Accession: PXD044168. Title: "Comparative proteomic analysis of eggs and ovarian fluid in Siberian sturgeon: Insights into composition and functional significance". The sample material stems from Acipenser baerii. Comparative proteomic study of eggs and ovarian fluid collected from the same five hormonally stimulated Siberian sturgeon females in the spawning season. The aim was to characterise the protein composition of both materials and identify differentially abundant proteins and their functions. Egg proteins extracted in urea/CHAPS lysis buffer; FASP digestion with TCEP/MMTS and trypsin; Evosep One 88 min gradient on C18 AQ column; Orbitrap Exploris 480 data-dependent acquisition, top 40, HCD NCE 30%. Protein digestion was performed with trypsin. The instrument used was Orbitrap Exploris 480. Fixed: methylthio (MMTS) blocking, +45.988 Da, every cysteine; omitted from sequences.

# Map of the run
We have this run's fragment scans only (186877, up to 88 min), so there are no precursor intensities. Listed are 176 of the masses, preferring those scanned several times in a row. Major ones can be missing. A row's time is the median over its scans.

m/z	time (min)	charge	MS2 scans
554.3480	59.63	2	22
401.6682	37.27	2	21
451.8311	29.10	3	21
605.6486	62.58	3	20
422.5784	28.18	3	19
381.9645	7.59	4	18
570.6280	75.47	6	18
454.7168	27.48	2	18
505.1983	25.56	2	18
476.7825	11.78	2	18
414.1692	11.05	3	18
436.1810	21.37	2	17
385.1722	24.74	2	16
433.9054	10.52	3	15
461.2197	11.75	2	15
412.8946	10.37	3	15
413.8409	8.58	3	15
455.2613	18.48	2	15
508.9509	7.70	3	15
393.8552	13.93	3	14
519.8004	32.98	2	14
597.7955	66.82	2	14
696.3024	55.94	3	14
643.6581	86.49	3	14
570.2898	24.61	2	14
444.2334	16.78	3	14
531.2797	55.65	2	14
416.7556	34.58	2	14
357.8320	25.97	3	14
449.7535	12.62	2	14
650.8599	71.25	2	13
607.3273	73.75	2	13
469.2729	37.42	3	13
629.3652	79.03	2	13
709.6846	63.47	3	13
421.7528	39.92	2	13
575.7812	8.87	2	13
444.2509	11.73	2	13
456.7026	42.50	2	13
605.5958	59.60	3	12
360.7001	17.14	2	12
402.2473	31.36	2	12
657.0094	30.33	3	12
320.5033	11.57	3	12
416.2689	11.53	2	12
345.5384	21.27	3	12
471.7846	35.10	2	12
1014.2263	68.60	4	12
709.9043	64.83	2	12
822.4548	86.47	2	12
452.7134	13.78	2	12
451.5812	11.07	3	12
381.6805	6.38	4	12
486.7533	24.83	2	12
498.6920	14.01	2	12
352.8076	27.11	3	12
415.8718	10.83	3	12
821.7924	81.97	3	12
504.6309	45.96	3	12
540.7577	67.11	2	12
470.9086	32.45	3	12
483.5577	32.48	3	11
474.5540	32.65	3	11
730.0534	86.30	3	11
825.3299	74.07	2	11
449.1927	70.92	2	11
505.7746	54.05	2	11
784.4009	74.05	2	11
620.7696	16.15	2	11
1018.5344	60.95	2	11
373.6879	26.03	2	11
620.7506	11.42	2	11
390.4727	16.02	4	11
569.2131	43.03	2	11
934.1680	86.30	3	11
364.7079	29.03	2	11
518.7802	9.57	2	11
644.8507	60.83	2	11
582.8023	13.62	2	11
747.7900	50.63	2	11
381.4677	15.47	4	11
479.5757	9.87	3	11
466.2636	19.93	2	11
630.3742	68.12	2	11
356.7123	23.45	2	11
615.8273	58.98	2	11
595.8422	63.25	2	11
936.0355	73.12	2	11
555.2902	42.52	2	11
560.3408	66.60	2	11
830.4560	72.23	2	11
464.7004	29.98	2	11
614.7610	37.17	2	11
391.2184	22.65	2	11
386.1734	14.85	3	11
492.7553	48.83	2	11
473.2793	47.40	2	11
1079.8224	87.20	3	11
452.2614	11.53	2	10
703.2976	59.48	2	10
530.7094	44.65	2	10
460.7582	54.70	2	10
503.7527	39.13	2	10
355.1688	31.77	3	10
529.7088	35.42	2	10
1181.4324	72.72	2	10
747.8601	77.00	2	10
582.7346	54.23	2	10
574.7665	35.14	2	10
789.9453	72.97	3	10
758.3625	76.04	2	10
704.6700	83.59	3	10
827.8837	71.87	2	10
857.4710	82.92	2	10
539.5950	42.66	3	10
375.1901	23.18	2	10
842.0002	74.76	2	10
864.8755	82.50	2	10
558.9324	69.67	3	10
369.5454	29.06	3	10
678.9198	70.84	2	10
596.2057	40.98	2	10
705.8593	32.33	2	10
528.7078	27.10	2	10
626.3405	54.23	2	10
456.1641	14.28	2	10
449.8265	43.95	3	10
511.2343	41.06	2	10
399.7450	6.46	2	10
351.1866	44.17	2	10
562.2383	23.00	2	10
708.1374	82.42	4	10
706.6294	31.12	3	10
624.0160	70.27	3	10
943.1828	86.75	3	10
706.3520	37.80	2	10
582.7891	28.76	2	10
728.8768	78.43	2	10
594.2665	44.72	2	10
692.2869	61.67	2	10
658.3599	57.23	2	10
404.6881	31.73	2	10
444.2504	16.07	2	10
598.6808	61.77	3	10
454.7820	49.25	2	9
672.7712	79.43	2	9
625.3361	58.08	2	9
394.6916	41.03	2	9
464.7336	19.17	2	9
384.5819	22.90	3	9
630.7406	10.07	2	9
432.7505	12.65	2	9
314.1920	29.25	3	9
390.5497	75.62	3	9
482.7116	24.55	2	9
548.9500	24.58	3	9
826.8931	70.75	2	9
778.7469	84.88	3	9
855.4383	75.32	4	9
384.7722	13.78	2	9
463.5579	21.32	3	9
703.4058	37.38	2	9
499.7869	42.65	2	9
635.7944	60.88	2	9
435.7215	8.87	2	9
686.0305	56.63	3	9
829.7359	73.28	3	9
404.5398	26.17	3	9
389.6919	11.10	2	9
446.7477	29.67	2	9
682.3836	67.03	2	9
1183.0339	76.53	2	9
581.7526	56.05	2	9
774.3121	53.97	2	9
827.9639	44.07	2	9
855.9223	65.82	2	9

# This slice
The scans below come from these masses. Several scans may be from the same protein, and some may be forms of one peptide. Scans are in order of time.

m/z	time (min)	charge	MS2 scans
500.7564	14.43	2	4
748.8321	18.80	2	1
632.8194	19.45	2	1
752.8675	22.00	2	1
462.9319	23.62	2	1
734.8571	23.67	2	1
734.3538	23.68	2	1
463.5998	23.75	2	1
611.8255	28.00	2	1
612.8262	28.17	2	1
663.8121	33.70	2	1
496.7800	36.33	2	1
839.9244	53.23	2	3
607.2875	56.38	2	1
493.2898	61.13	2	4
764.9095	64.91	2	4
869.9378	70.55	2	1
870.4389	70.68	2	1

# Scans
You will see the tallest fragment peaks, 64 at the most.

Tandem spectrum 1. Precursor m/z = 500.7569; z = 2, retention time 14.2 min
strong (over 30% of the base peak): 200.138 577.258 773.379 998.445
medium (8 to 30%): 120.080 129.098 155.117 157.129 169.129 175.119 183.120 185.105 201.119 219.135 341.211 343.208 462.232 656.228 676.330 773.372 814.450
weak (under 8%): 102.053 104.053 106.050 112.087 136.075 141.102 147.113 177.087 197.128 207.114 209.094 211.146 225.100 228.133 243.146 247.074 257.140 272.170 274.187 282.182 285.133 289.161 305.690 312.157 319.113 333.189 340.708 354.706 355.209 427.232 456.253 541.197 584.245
Interpretation: NIPVDEASR
Chance of being right: 99%
Source protein: Catalase (EOD39_12963, A0A662YRL8, Acipenser ruthenus)
Peak assignments: R-NH3 immonium = 112.087; y1 = 175.119; a2 = 200.138; b2 = 228.133; internal PVD = 312.157; y3 = 333.189; y4 = 462.232; y5 = 577.258; y6 = 676.330; y7 = 773.379

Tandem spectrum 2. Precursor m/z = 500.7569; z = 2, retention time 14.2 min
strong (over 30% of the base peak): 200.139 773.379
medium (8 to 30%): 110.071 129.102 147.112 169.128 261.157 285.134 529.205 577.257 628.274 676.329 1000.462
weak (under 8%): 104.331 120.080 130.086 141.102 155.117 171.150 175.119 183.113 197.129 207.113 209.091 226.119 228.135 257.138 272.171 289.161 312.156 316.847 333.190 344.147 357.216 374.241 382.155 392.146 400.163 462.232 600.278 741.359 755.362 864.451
Same precursor as scan 1 and at about the same time. Recurring here: that scan's b2, y1, y3, y4, y5, y6 and y7.
Interpretation: NIPVDEASR
Chance of being right: 99%
Source protein: Catalase (EOD39_12963, A0A662YRL8, Acipenser ruthenus)
Peak assignments: y1 = 175.119; internal PV = 197.129; a2 = 200.139; b2 = 228.135; internal PVD = 312.156; y3 = 333.190; internal VDE = 344.147; y4 = 462.232; y5 = 577.257; y6 = 676.329; y7-H2O = 755.362; y7 = 773.379

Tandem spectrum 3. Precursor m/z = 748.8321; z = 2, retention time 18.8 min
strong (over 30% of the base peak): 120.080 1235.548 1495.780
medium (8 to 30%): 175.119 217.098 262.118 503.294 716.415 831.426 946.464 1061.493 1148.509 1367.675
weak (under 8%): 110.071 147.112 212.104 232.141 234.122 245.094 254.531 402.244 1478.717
Interpretation: FNSSDDDNVTQVR
Chance of being right: 99%
Source protein: a variant or close relative of Catalase (EOD39_12963, A0A662YRL8, Acipenser ruthenus)
Peak assignments: F immonium = 120.080; y1 = 175.119; a2 = 234.122; b2-NH3 = 245.094; b2 = 262.118; y3 = 402.244; y4 = 503.294; y6 = 716.415; y7 = 831.426; y8 = 946.464; y9 = 1061.493; y10 = 1148.509; y11 = 1235.548

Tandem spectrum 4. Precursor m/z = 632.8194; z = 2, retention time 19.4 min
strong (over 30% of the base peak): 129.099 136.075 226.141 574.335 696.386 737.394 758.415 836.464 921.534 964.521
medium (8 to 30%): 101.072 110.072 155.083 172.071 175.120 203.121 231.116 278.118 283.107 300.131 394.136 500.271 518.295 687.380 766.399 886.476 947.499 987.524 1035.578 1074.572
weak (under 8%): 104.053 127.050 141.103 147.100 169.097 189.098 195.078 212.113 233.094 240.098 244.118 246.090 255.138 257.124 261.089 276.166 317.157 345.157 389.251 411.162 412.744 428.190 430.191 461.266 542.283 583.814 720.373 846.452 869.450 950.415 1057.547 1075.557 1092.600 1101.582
Interpretation: YNTQAGENVIR
Chance of being right: 99%
Source protein: Catalase (EOD39_12963, A0A662YRL8, Acipenser ruthenus)
Peak assignments: Q immonium = 101.072; Y immonium = 136.075; y1 = 175.120; b2-NH3 = 261.089; b2 = 278.118; y10-H2O++ = 542.283; y6 = 687.380; y7 = 758.415; y8-NH3 = 869.450; y8 = 886.476; y9 = 987.524; y10 = 1101.582
Likely co-fragmented peptide: GNQQVYGQITR, 2+, precursor 632.32. Ions: b2 = 172.071; y2 = 276.166; b3 = 300.131; y3 = 389.251; b4 = 428.190; y5 = 574.335; y6 = 737.394; y7 = 836.464; y8 = 964.521

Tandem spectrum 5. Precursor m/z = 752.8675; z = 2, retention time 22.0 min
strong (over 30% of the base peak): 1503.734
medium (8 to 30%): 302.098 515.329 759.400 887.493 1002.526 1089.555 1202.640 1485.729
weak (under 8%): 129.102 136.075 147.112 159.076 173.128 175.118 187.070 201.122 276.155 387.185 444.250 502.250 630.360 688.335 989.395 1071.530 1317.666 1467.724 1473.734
Interpretation: GEDLSDKEDGGIIR isolated at M+1
Chance of being right: 99%
Source protein: peptidylprolyl isomerase (EOD39_9130, A0A444U1N3, Acipenser ruthenus)
Peak assignments: a2 = 159.076; internal LS-CO = 173.128; y1 = 175.118; b2 = 187.070; internal LS = 201.122; b3 = 302.098; y8++ = 444.250; y5 = 515.329; y6 = 630.360; y7 = 759.400; y8 = 887.493; b9 = 989.395; y9 = 1002.526; y10-H2O = 1071.530; y10 = 1089.555; y11 = 1202.640; y12 = 1317.666; parent = 1503.734

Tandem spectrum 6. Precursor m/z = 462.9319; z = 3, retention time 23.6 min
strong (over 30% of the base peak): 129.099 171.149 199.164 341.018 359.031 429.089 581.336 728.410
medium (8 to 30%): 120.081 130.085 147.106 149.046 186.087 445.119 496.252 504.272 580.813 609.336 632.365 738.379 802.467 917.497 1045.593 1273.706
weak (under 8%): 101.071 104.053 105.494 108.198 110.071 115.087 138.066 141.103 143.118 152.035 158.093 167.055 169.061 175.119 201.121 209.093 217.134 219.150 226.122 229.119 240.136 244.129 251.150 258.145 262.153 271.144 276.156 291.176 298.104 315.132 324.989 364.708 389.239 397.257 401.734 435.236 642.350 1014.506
Interpretation: LIDKDGIKDLEK
Chance of being right: 99%
Source protein: Proteasome subunit beta (PSMB2, A0AAD8FUX7, Acipenser oxyrinchus)
Peak assignments: y1-NH3 = 130.085; y2-H2O = 258.145; y2 = 276.156; y6-NH3++ = 364.708; y3 = 389.239; y7++ = 401.734; y4 = 504.272; y10++ = 580.813; y5 = 632.365; b6 = 642.350; y6-NH3 = 728.410; y7 = 802.467; y8 = 917.497; y9 = 1045.593; y11 = 1273.706

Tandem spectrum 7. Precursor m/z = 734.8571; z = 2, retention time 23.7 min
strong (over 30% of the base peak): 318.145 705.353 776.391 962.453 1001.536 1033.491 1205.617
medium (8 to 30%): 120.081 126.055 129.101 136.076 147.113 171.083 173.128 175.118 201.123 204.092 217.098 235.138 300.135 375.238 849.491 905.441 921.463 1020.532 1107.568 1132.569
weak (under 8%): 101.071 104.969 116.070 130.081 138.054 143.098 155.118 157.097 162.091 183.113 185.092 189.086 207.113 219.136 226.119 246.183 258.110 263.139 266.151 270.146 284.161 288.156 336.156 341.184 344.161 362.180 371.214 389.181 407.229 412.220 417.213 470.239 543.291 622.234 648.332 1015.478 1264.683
Interpretation: FSTVAGEAGSADTVR isolated at M+1
Chance of being right: 99%
Source protein: Catalase (EOD39_12963, A0A662YRL8, Acipenser ruthenus)
Peak assignments: F immonium = 120.081; internal TV-CO = 173.128; y1 = 175.118; internal TV-H2O = 183.113; internal ST = 189.086; internal TV = 201.123; a2 = 207.113; b2-H2O = 217.098; internal AGE = 258.110; internal STV-H2O = 270.146; internal STV = 288.156; b3-H2O = 318.145; b3 = 336.156; y3 = 375.238; b4-H2O = 417.213; y5-H2O = 543.291; y6 = 648.332; y7 = 705.353; y8 = 776.391; y9 = 905.441; y10 = 962.453; y11-H2O = 1015.478; y11 = 1033.491; y12 = 1132.569

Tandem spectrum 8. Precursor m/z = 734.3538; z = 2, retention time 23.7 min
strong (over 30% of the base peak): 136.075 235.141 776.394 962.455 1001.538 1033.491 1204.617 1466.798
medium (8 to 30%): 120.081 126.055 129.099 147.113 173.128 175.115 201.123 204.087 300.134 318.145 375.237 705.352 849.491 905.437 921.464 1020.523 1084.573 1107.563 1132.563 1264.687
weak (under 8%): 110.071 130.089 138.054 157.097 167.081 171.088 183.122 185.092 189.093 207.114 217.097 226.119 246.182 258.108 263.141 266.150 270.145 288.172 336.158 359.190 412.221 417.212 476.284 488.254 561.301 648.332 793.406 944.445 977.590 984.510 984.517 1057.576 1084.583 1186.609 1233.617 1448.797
Interpretation: FSTVAGEAGSADTVR
Chance of being right: 99%
Source protein: Catalase (EOD39_12963, A0A662YRL8, Acipenser ruthenus)
Peak assignments: F immonium = 120.081; a2 = 207.114; b2-H2O = 217.097; internal AGE = 258.108; b3-H2O = 318.145; b3 = 336.158; y3 = 375.237; b4-H2O = 417.212; b5-H2O = 488.254; y5 = 561.301; y6 = 648.332; y7 = 705.352; y8 = 776.394; y9 = 905.437; y10-H2O = 944.445; y10 = 962.455; y11 = 1033.491; y12 = 1132.563; y13 = 1233.617

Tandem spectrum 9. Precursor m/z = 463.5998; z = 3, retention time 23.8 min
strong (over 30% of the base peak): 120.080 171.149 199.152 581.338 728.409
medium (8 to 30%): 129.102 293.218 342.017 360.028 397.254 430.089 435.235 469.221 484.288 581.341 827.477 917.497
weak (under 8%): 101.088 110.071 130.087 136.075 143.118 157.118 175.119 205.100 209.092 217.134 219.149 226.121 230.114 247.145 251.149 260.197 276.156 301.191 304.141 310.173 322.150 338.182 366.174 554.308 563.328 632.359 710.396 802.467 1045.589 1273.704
Interpretation: LIDKDGIKDLEK isolated at M+2
Chance of being right: 85%
Source protein: Proteasome subunit beta (PSMB2, A0AAD8FUX7, Acipenser oxyrinchus)
Peak assignments: y1-H2O = 129.102; y1-NH3 = 130.087; y2 = 276.156; y5 = 632.359; y7 = 802.467; y8 = 917.497; y9 = 1045.589; y11 = 1273.704

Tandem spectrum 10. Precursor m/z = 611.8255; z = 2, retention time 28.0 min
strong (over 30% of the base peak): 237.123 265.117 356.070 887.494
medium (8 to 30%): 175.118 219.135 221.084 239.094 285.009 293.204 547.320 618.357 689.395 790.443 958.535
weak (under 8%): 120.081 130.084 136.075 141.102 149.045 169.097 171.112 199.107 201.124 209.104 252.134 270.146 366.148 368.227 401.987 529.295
Interpretation: TYAPTAASLTAR
Chance of being right: 99%
Source protein: Catalase (EOD39_12963, A0A662YRL8, Acipenser ruthenus)
Peak assignments: Y immonium = 136.075; internal AP-CO = 141.102; internal AP = 169.097; internal PT-CO = 171.112; y1 = 175.118; internal PT = 199.107; internal SL = 201.124; a2 = 237.123; internal APT-H2O = 252.134; b2 = 265.117; internal APT = 270.146; y5 = 547.320; y6 = 618.357; y7 = 689.395; y8 = 790.443; y9 = 887.494; y10 = 958.535

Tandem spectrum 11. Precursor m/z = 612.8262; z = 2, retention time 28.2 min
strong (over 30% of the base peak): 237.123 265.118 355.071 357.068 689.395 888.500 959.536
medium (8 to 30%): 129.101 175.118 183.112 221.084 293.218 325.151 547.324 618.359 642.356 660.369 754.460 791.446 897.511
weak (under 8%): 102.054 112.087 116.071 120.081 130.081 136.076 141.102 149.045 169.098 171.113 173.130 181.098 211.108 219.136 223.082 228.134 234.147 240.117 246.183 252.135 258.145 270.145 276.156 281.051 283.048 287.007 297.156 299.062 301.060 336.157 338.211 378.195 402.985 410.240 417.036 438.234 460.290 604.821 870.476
Interpretation: TYAPTAASLTAR isolated at M+2
Chance of being right: 99%
Source protein: Catalase (EOD39_12963, A0A662YRL8, Acipenser ruthenus)
Peak assignments: R-NH3 immonium = 112.087; Y immonium = 136.076; y1 = 175.118; a2 = 237.123; internal APT-H2O = 252.135; b2 = 265.118; internal APT = 270.145; b3 = 336.157; y4 = 460.290; y5 = 547.324; y6 = 618.359; y7 = 689.395; y9-NH3 = 870.476

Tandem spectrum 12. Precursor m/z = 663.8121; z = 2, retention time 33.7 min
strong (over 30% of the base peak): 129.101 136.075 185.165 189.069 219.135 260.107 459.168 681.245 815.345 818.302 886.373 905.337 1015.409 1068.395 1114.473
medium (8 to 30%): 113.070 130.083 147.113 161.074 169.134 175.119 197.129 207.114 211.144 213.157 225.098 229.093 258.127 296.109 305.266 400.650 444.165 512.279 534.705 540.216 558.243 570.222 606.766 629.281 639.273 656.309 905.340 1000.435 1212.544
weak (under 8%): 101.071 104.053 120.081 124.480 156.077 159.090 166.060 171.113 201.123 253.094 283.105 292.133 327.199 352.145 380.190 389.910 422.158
Interpretation: LVNNAGEAVYCK
Chance of being right: 99%
Source protein: a variant or close relative of Catalase (EOD39_12963, A0A662YRL8, Acipenser ruthenus)
Peak assignments: y1-H2O = 129.101; Y immonium = 136.075; y1 = 147.113; a2 = 185.165; b2 = 213.157; y2 = 296.109; b3 = 327.199; y3 = 459.168; b5 = 512.279; y4 = 558.243; y5 = 629.281; y7 = 815.345; y8 = 886.373; y9 = 1000.435; y10 = 1114.473

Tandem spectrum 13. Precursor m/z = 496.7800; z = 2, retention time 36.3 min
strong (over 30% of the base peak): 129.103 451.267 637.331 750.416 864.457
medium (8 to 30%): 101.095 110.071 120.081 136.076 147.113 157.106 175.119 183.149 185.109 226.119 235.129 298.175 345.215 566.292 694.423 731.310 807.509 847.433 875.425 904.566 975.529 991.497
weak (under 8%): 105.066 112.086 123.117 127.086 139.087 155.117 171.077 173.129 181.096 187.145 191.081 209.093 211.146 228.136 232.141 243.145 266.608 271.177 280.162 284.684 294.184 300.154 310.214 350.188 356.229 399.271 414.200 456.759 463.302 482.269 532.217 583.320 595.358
Interpretation: KNLADYLR
Chance of being right: 99%
Source protein: Proteasome subunit beta (PSMB2, A0AAD8FUX7, Acipenser oxyrinchus)
Peak assignments: R-NH3 immonium = 112.086; Y immonium = 136.076; y1 = 175.119; b2-NH3 = 226.119; internal NL = 228.136; b2 = 243.145; y2-NH3 = 271.177; internal LAD = 300.154; b3 = 356.229; internal NLAD = 414.200; y3 = 451.267; y4 = 566.292; y5 = 637.331; y6 = 750.416; y7-NH3 = 847.433; y7 = 864.457

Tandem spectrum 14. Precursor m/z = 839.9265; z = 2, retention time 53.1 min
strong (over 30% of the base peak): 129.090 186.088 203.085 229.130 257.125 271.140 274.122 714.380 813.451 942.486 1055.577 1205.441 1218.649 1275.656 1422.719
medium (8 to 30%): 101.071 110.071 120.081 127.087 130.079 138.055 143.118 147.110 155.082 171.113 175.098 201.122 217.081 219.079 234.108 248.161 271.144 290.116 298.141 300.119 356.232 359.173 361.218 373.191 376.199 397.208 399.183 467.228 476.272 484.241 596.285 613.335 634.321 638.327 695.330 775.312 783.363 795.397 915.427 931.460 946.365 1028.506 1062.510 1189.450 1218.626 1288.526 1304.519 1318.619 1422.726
Interpretation: GAGAFGYLEVTHDITK
Chance of being right: 99%
Source protein: Catalase (EOD39_12963, A0A662YRL8, Acipenser ruthenus)
Peak assignments: a2 = 101.071; H immonium = 110.071; F immonium = 120.081; y1 = 147.110; b3 = 186.088; a4 = 229.130; y2 = 248.161; b4 = 257.125; internal EVTH = 467.228; y4 = 476.272; y5 = 613.335; y11++ = 638.327; y6 = 714.380; y7 = 813.451; y8 = 942.486; y9 = 1055.577; y10 = 1218.626; y11 = 1275.656; b13 = 1318.619; y12 = 1422.726

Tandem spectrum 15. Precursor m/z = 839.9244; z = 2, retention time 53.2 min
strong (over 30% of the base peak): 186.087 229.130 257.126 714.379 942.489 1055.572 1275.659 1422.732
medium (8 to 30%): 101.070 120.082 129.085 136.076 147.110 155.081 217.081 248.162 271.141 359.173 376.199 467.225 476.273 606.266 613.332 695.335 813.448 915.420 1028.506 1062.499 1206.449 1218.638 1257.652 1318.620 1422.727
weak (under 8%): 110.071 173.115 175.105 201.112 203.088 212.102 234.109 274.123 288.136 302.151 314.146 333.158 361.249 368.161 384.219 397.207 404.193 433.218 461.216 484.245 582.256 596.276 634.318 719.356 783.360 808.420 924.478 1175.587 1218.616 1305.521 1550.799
Same precursor as scan 14 and at about the same time. The peaks in common include scan 14's y5, y6, y7, y8, y9, y10, y11 and y12.
Interpretation: GAGAFGYLEVTHDITK
Chance of being right: 99%
Source protein: Catalase (EOD39_12963, A0A662YRL8, Acipenser ruthenus)
Peak assignments: a2 = 101.070; H immonium = 110.071; F immonium = 120.082; Y immonium = 136.076; y1 = 147.110; b3 = 186.087; a4 = 229.130; y2 = 248.162; b4 = 257.126; internal GAFG = 333.158; y3 = 361.249; internal FGY = 368.161; a5 = 376.199; b5 = 404.193; a6 = 433.218; b6 = 461.216; internal EVTH = 467.225; y4 = 476.273; b7-H2O = 606.266; y5 = 613.332; y6 = 714.379; b8-H2O = 719.356; y7 = 813.448; y8-H2O = 924.478; y8 = 942.489; y9 = 1055.572; y10 = 1218.638; y11-H2O = 1257.652; y11 = 1275.659; b13 = 1318.620; y12 = 1422.727; y14 = 1550.799

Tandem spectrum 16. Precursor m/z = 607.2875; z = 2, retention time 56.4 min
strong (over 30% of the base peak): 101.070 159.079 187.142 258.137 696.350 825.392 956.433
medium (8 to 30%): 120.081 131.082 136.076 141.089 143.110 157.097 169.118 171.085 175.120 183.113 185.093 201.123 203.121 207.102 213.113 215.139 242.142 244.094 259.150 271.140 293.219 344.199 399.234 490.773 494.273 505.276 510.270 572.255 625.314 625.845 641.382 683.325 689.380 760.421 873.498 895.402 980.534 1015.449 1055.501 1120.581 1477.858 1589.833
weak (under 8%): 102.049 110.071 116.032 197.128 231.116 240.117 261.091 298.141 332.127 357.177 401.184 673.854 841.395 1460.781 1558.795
Interpretation: SAVMEAMTAFR
Chance of being right: 99%
Source protein: Delta-aminolevulinic acid dehydratase (ALAD, A0AAD8CQ63, Acipenser oxyrinchus)
Peak assignments: F immonium = 120.081; a2 = 131.082; b2 = 159.079; y1 = 175.120; internal MEA = 332.127; y4 = 494.273; y5 = 625.314; y6 = 696.350; y7 = 825.392; y8 = 956.433; y9 = 1055.501

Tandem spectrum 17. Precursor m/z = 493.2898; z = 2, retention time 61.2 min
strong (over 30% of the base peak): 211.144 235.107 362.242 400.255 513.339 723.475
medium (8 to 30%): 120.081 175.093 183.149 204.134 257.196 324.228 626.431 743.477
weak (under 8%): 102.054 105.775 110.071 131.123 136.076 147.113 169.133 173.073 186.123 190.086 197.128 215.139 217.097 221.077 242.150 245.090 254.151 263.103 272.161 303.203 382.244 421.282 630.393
Interpretation: DFPLIPVGK
Chance of being right: 99%
Source protein: Catalase (EOD39_12963, A0A662YRL8, Acipenser ruthenus)
Peak assignments: F immonium = 120.081; y1 = 147.113; internal PV-CO = 169.133; internal PL-CO = 183.149; y2-H2O = 186.123; internal PV = 197.128; y2 = 204.134; internal PL = 211.144; a2 = 235.107; b2-H2O = 245.090; internal PVG = 254.151; b2 = 263.103; y3 = 303.203; internal PLI = 324.228; y7++ = 362.242; y4-H2O = 382.244; y4 = 400.255; internal PLIP = 421.282; y5 = 513.339; y7 = 723.475

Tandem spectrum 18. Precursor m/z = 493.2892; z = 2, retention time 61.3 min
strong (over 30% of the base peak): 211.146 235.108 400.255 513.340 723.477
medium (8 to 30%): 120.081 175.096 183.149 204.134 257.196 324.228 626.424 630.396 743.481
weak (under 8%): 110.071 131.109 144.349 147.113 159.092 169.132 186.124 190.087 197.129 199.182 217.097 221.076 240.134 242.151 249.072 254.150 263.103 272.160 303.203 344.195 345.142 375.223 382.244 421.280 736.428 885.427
The same precursor as scan 17 and at about the same time. The peaks in common include that scan's b2, y1, y2, y3, y4, y5 and y7.
Interpretation: DFPLIPVGK
Chance of being right: 99%
Source protein: Catalase (EOD39_12963, A0A662YRL8, Acipenser ruthenus)
Peak assignments: F immonium = 120.081; y1 = 147.113; internal PV-CO = 169.132; internal PL-CO = 183.149; y2-H2O = 186.124; internal PV = 197.129; y2 = 204.134; internal PL = 211.146; a2 = 235.108; internal PVG = 254.150; b2 = 263.103; y3 = 303.203; internal PLI = 324.228; y4-H2O = 382.244; y4 = 400.255; internal PLIP = 421.280; y5 = 513.340; y6 = 626.424; y7 = 723.477

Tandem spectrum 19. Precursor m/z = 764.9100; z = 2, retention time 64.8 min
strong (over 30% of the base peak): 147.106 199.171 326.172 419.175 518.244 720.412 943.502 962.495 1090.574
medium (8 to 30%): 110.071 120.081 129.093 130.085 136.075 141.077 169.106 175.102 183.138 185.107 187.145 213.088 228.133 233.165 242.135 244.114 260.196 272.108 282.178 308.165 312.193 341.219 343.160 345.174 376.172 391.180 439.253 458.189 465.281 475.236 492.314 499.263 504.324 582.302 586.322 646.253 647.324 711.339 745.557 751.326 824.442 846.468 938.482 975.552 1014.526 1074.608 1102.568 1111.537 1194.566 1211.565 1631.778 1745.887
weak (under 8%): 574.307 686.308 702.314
Interpretation: DPLLFPSFIHSQK
Chance of being right: 90%
Source protein: Catalase (EOD39_12963, A0A662YRL8, Acipenser ruthenus)
Peak assignments: H immonium = 110.071; F immonium = 120.081; y1-NH3 = 130.085; b2 = 213.088; b3-H2O = 308.165; b3 = 326.172; y3-NH3 = 345.174; b4 = 439.253; y4 = 499.263; internal PSFIH = 582.302; b5 = 586.322; y8 = 943.502; y9 = 1090.574

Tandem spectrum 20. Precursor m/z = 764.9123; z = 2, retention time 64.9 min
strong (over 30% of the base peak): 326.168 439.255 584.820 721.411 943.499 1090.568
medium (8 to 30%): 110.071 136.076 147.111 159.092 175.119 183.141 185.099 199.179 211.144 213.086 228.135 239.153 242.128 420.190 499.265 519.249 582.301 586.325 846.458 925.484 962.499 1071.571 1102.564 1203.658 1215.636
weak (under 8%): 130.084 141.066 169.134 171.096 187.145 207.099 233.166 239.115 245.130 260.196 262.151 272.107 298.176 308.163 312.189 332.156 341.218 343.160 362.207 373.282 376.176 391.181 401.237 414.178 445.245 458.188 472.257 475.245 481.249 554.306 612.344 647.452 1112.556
The same precursor as scan 19 and at about the same time. The peaks in common include that scan's b2, b3, b4, b5, y4, y8 and y9.
Interpretation: DPLLFPSFIHSQK
Chance of being right: 99%
Source protein: Catalase (EOD39_12963, A0A662YRL8, Acipenser ruthenus)
Peak assignments: H immonium = 110.071; y1-NH3 = 130.084; y1 = 147.111; internal PL = 211.144; b2 = 213.086; internal FP = 245.130; a3 = 298.176; b3-H2O = 308.163; b3 = 326.168; y3 = 362.207; b4 = 439.255; internal LFPS = 445.245; y8++ = 472.257; y4-H2O = 481.249; y4 = 499.265; internal PSFIH = 582.301; b5 = 586.325; y5 = 612.344; y7 = 846.458; y8-H2O = 925.484; y8 = 943.499; y9 = 1090.568; y10 = 1203.658

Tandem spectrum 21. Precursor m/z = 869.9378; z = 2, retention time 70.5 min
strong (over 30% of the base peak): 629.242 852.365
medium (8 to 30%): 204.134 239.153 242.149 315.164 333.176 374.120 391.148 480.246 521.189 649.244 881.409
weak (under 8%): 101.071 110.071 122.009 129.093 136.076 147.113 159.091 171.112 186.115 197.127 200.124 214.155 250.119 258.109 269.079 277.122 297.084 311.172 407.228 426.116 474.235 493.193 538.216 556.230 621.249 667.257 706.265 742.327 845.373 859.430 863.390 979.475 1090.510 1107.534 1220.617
Interpretation: LGANYLQIPVNCPYK
Chance of being right: 90%
Source protein: Catalase (EOD39_12963, A0A662YRL8, Acipenser ruthenus)
Peak assignments: Q immonium = 101.071; Y immonium = 136.076; y1 = 147.113; b2 = 171.112; a3 = 214.155; b3 = 242.149; y3 = 407.228; y4-H2O = 538.216; y4 = 556.230; y8 = 979.475; y9-NH3 = 1090.510; y9 = 1107.534; y10 = 1220.617

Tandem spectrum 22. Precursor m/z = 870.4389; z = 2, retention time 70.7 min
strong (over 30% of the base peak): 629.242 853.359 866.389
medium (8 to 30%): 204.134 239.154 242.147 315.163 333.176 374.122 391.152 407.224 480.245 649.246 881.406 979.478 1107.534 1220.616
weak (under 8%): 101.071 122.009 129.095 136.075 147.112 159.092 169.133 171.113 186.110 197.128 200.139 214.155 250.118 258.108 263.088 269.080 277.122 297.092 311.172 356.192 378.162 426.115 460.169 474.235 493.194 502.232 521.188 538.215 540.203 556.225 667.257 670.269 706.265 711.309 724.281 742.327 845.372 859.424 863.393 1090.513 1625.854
Interpretation: LGANYLQIPVNCPYK isolated at M+1
Chance of being right: 99%
Source protein: Catalase (EOD39_12963, A0A662YRL8, Acipenser ruthenus)
Peak assignments: Q immonium = 101.071; Y immonium = 136.075; y1 = 147.112; b2 = 171.113; a3 = 214.155; b3 = 242.147; internal PVN = 311.172; b4 = 356.192; y3 = 407.224; internal PVNC = 460.169; b5-NH3 = 502.232; y4-H2O = 538.215; y4 = 556.225; y5 = 670.269; y7 = 866.389; y8 = 979.478; y9-NH3 = 1090.513; y9 = 1107.534; y10 = 1220.616

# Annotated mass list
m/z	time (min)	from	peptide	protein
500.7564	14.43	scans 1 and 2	NIPVDEASR	Catalase (A0A662YRL8)
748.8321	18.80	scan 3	FNSSDDDNVTQVR	a variant or close relative of Catalase (A0A662YRL8)
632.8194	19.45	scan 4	YNTQAGENVIR	Catalase (A0A662YRL8)
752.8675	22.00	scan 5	GEDLSDKEDGGIIR isolated at M+1	peptidylprolyl isomerase (A0A444U1N3)
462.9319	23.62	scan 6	LIDKDGIKDLEK	PSMB2
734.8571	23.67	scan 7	FSTVAGEAGSADTVR isolated at M+1	Catalase (A0A662YRL8)
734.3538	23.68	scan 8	FSTVAGEAGSADTVR	Catalase (A0A662YRL8)
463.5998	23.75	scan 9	LIDKDGIKDLEK isolated at M+2	PSMB2
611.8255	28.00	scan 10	TYAPTAASLTAR	Catalase (A0A662YRL8)
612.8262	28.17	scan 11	TYAPTAASLTAR isolated at M+2	Catalase (A0A662YRL8)
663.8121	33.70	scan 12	LVNNAGEAVYCK	a variant or close relative of Catalase (A0A662YRL8)
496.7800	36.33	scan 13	KNLADYLR	PSMB2
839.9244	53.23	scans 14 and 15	GAGAFGYLEVTHDITK	Catalase (A0A662YRL8)
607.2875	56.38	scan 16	SAVMEAMTAFR	ALAD
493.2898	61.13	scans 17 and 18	DFPLIPVGK	Catalase (A0A662YRL8)
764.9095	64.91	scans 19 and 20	DPLLFPSFIHSQK	Catalase (A0A662YRL8)
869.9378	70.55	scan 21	LGANYLQIPVNCPYK	Catalase (A0A662YRL8)
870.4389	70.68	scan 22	LGANYLQIPVNCPYK isolated at M+1	Catalase (A0A662YRL8)

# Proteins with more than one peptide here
- Scans 1, 2, 3, 4, 7, 8, 10, 11, 12, 14, 15, 17, 18, 19, 20, 21 and 22: 10 peptides of Catalase (EOD39_12963, A0A662YRL8, Acipenser ruthenus) or of its close relatives.
- Scans 6, 9 and 13: 2 peptides of Proteasome subunit beta (PSMB2, A0AAD8FUX7, Acipenser oxyrinchus). These scans cover residues 86-93 and 182-193 of its 198 residues.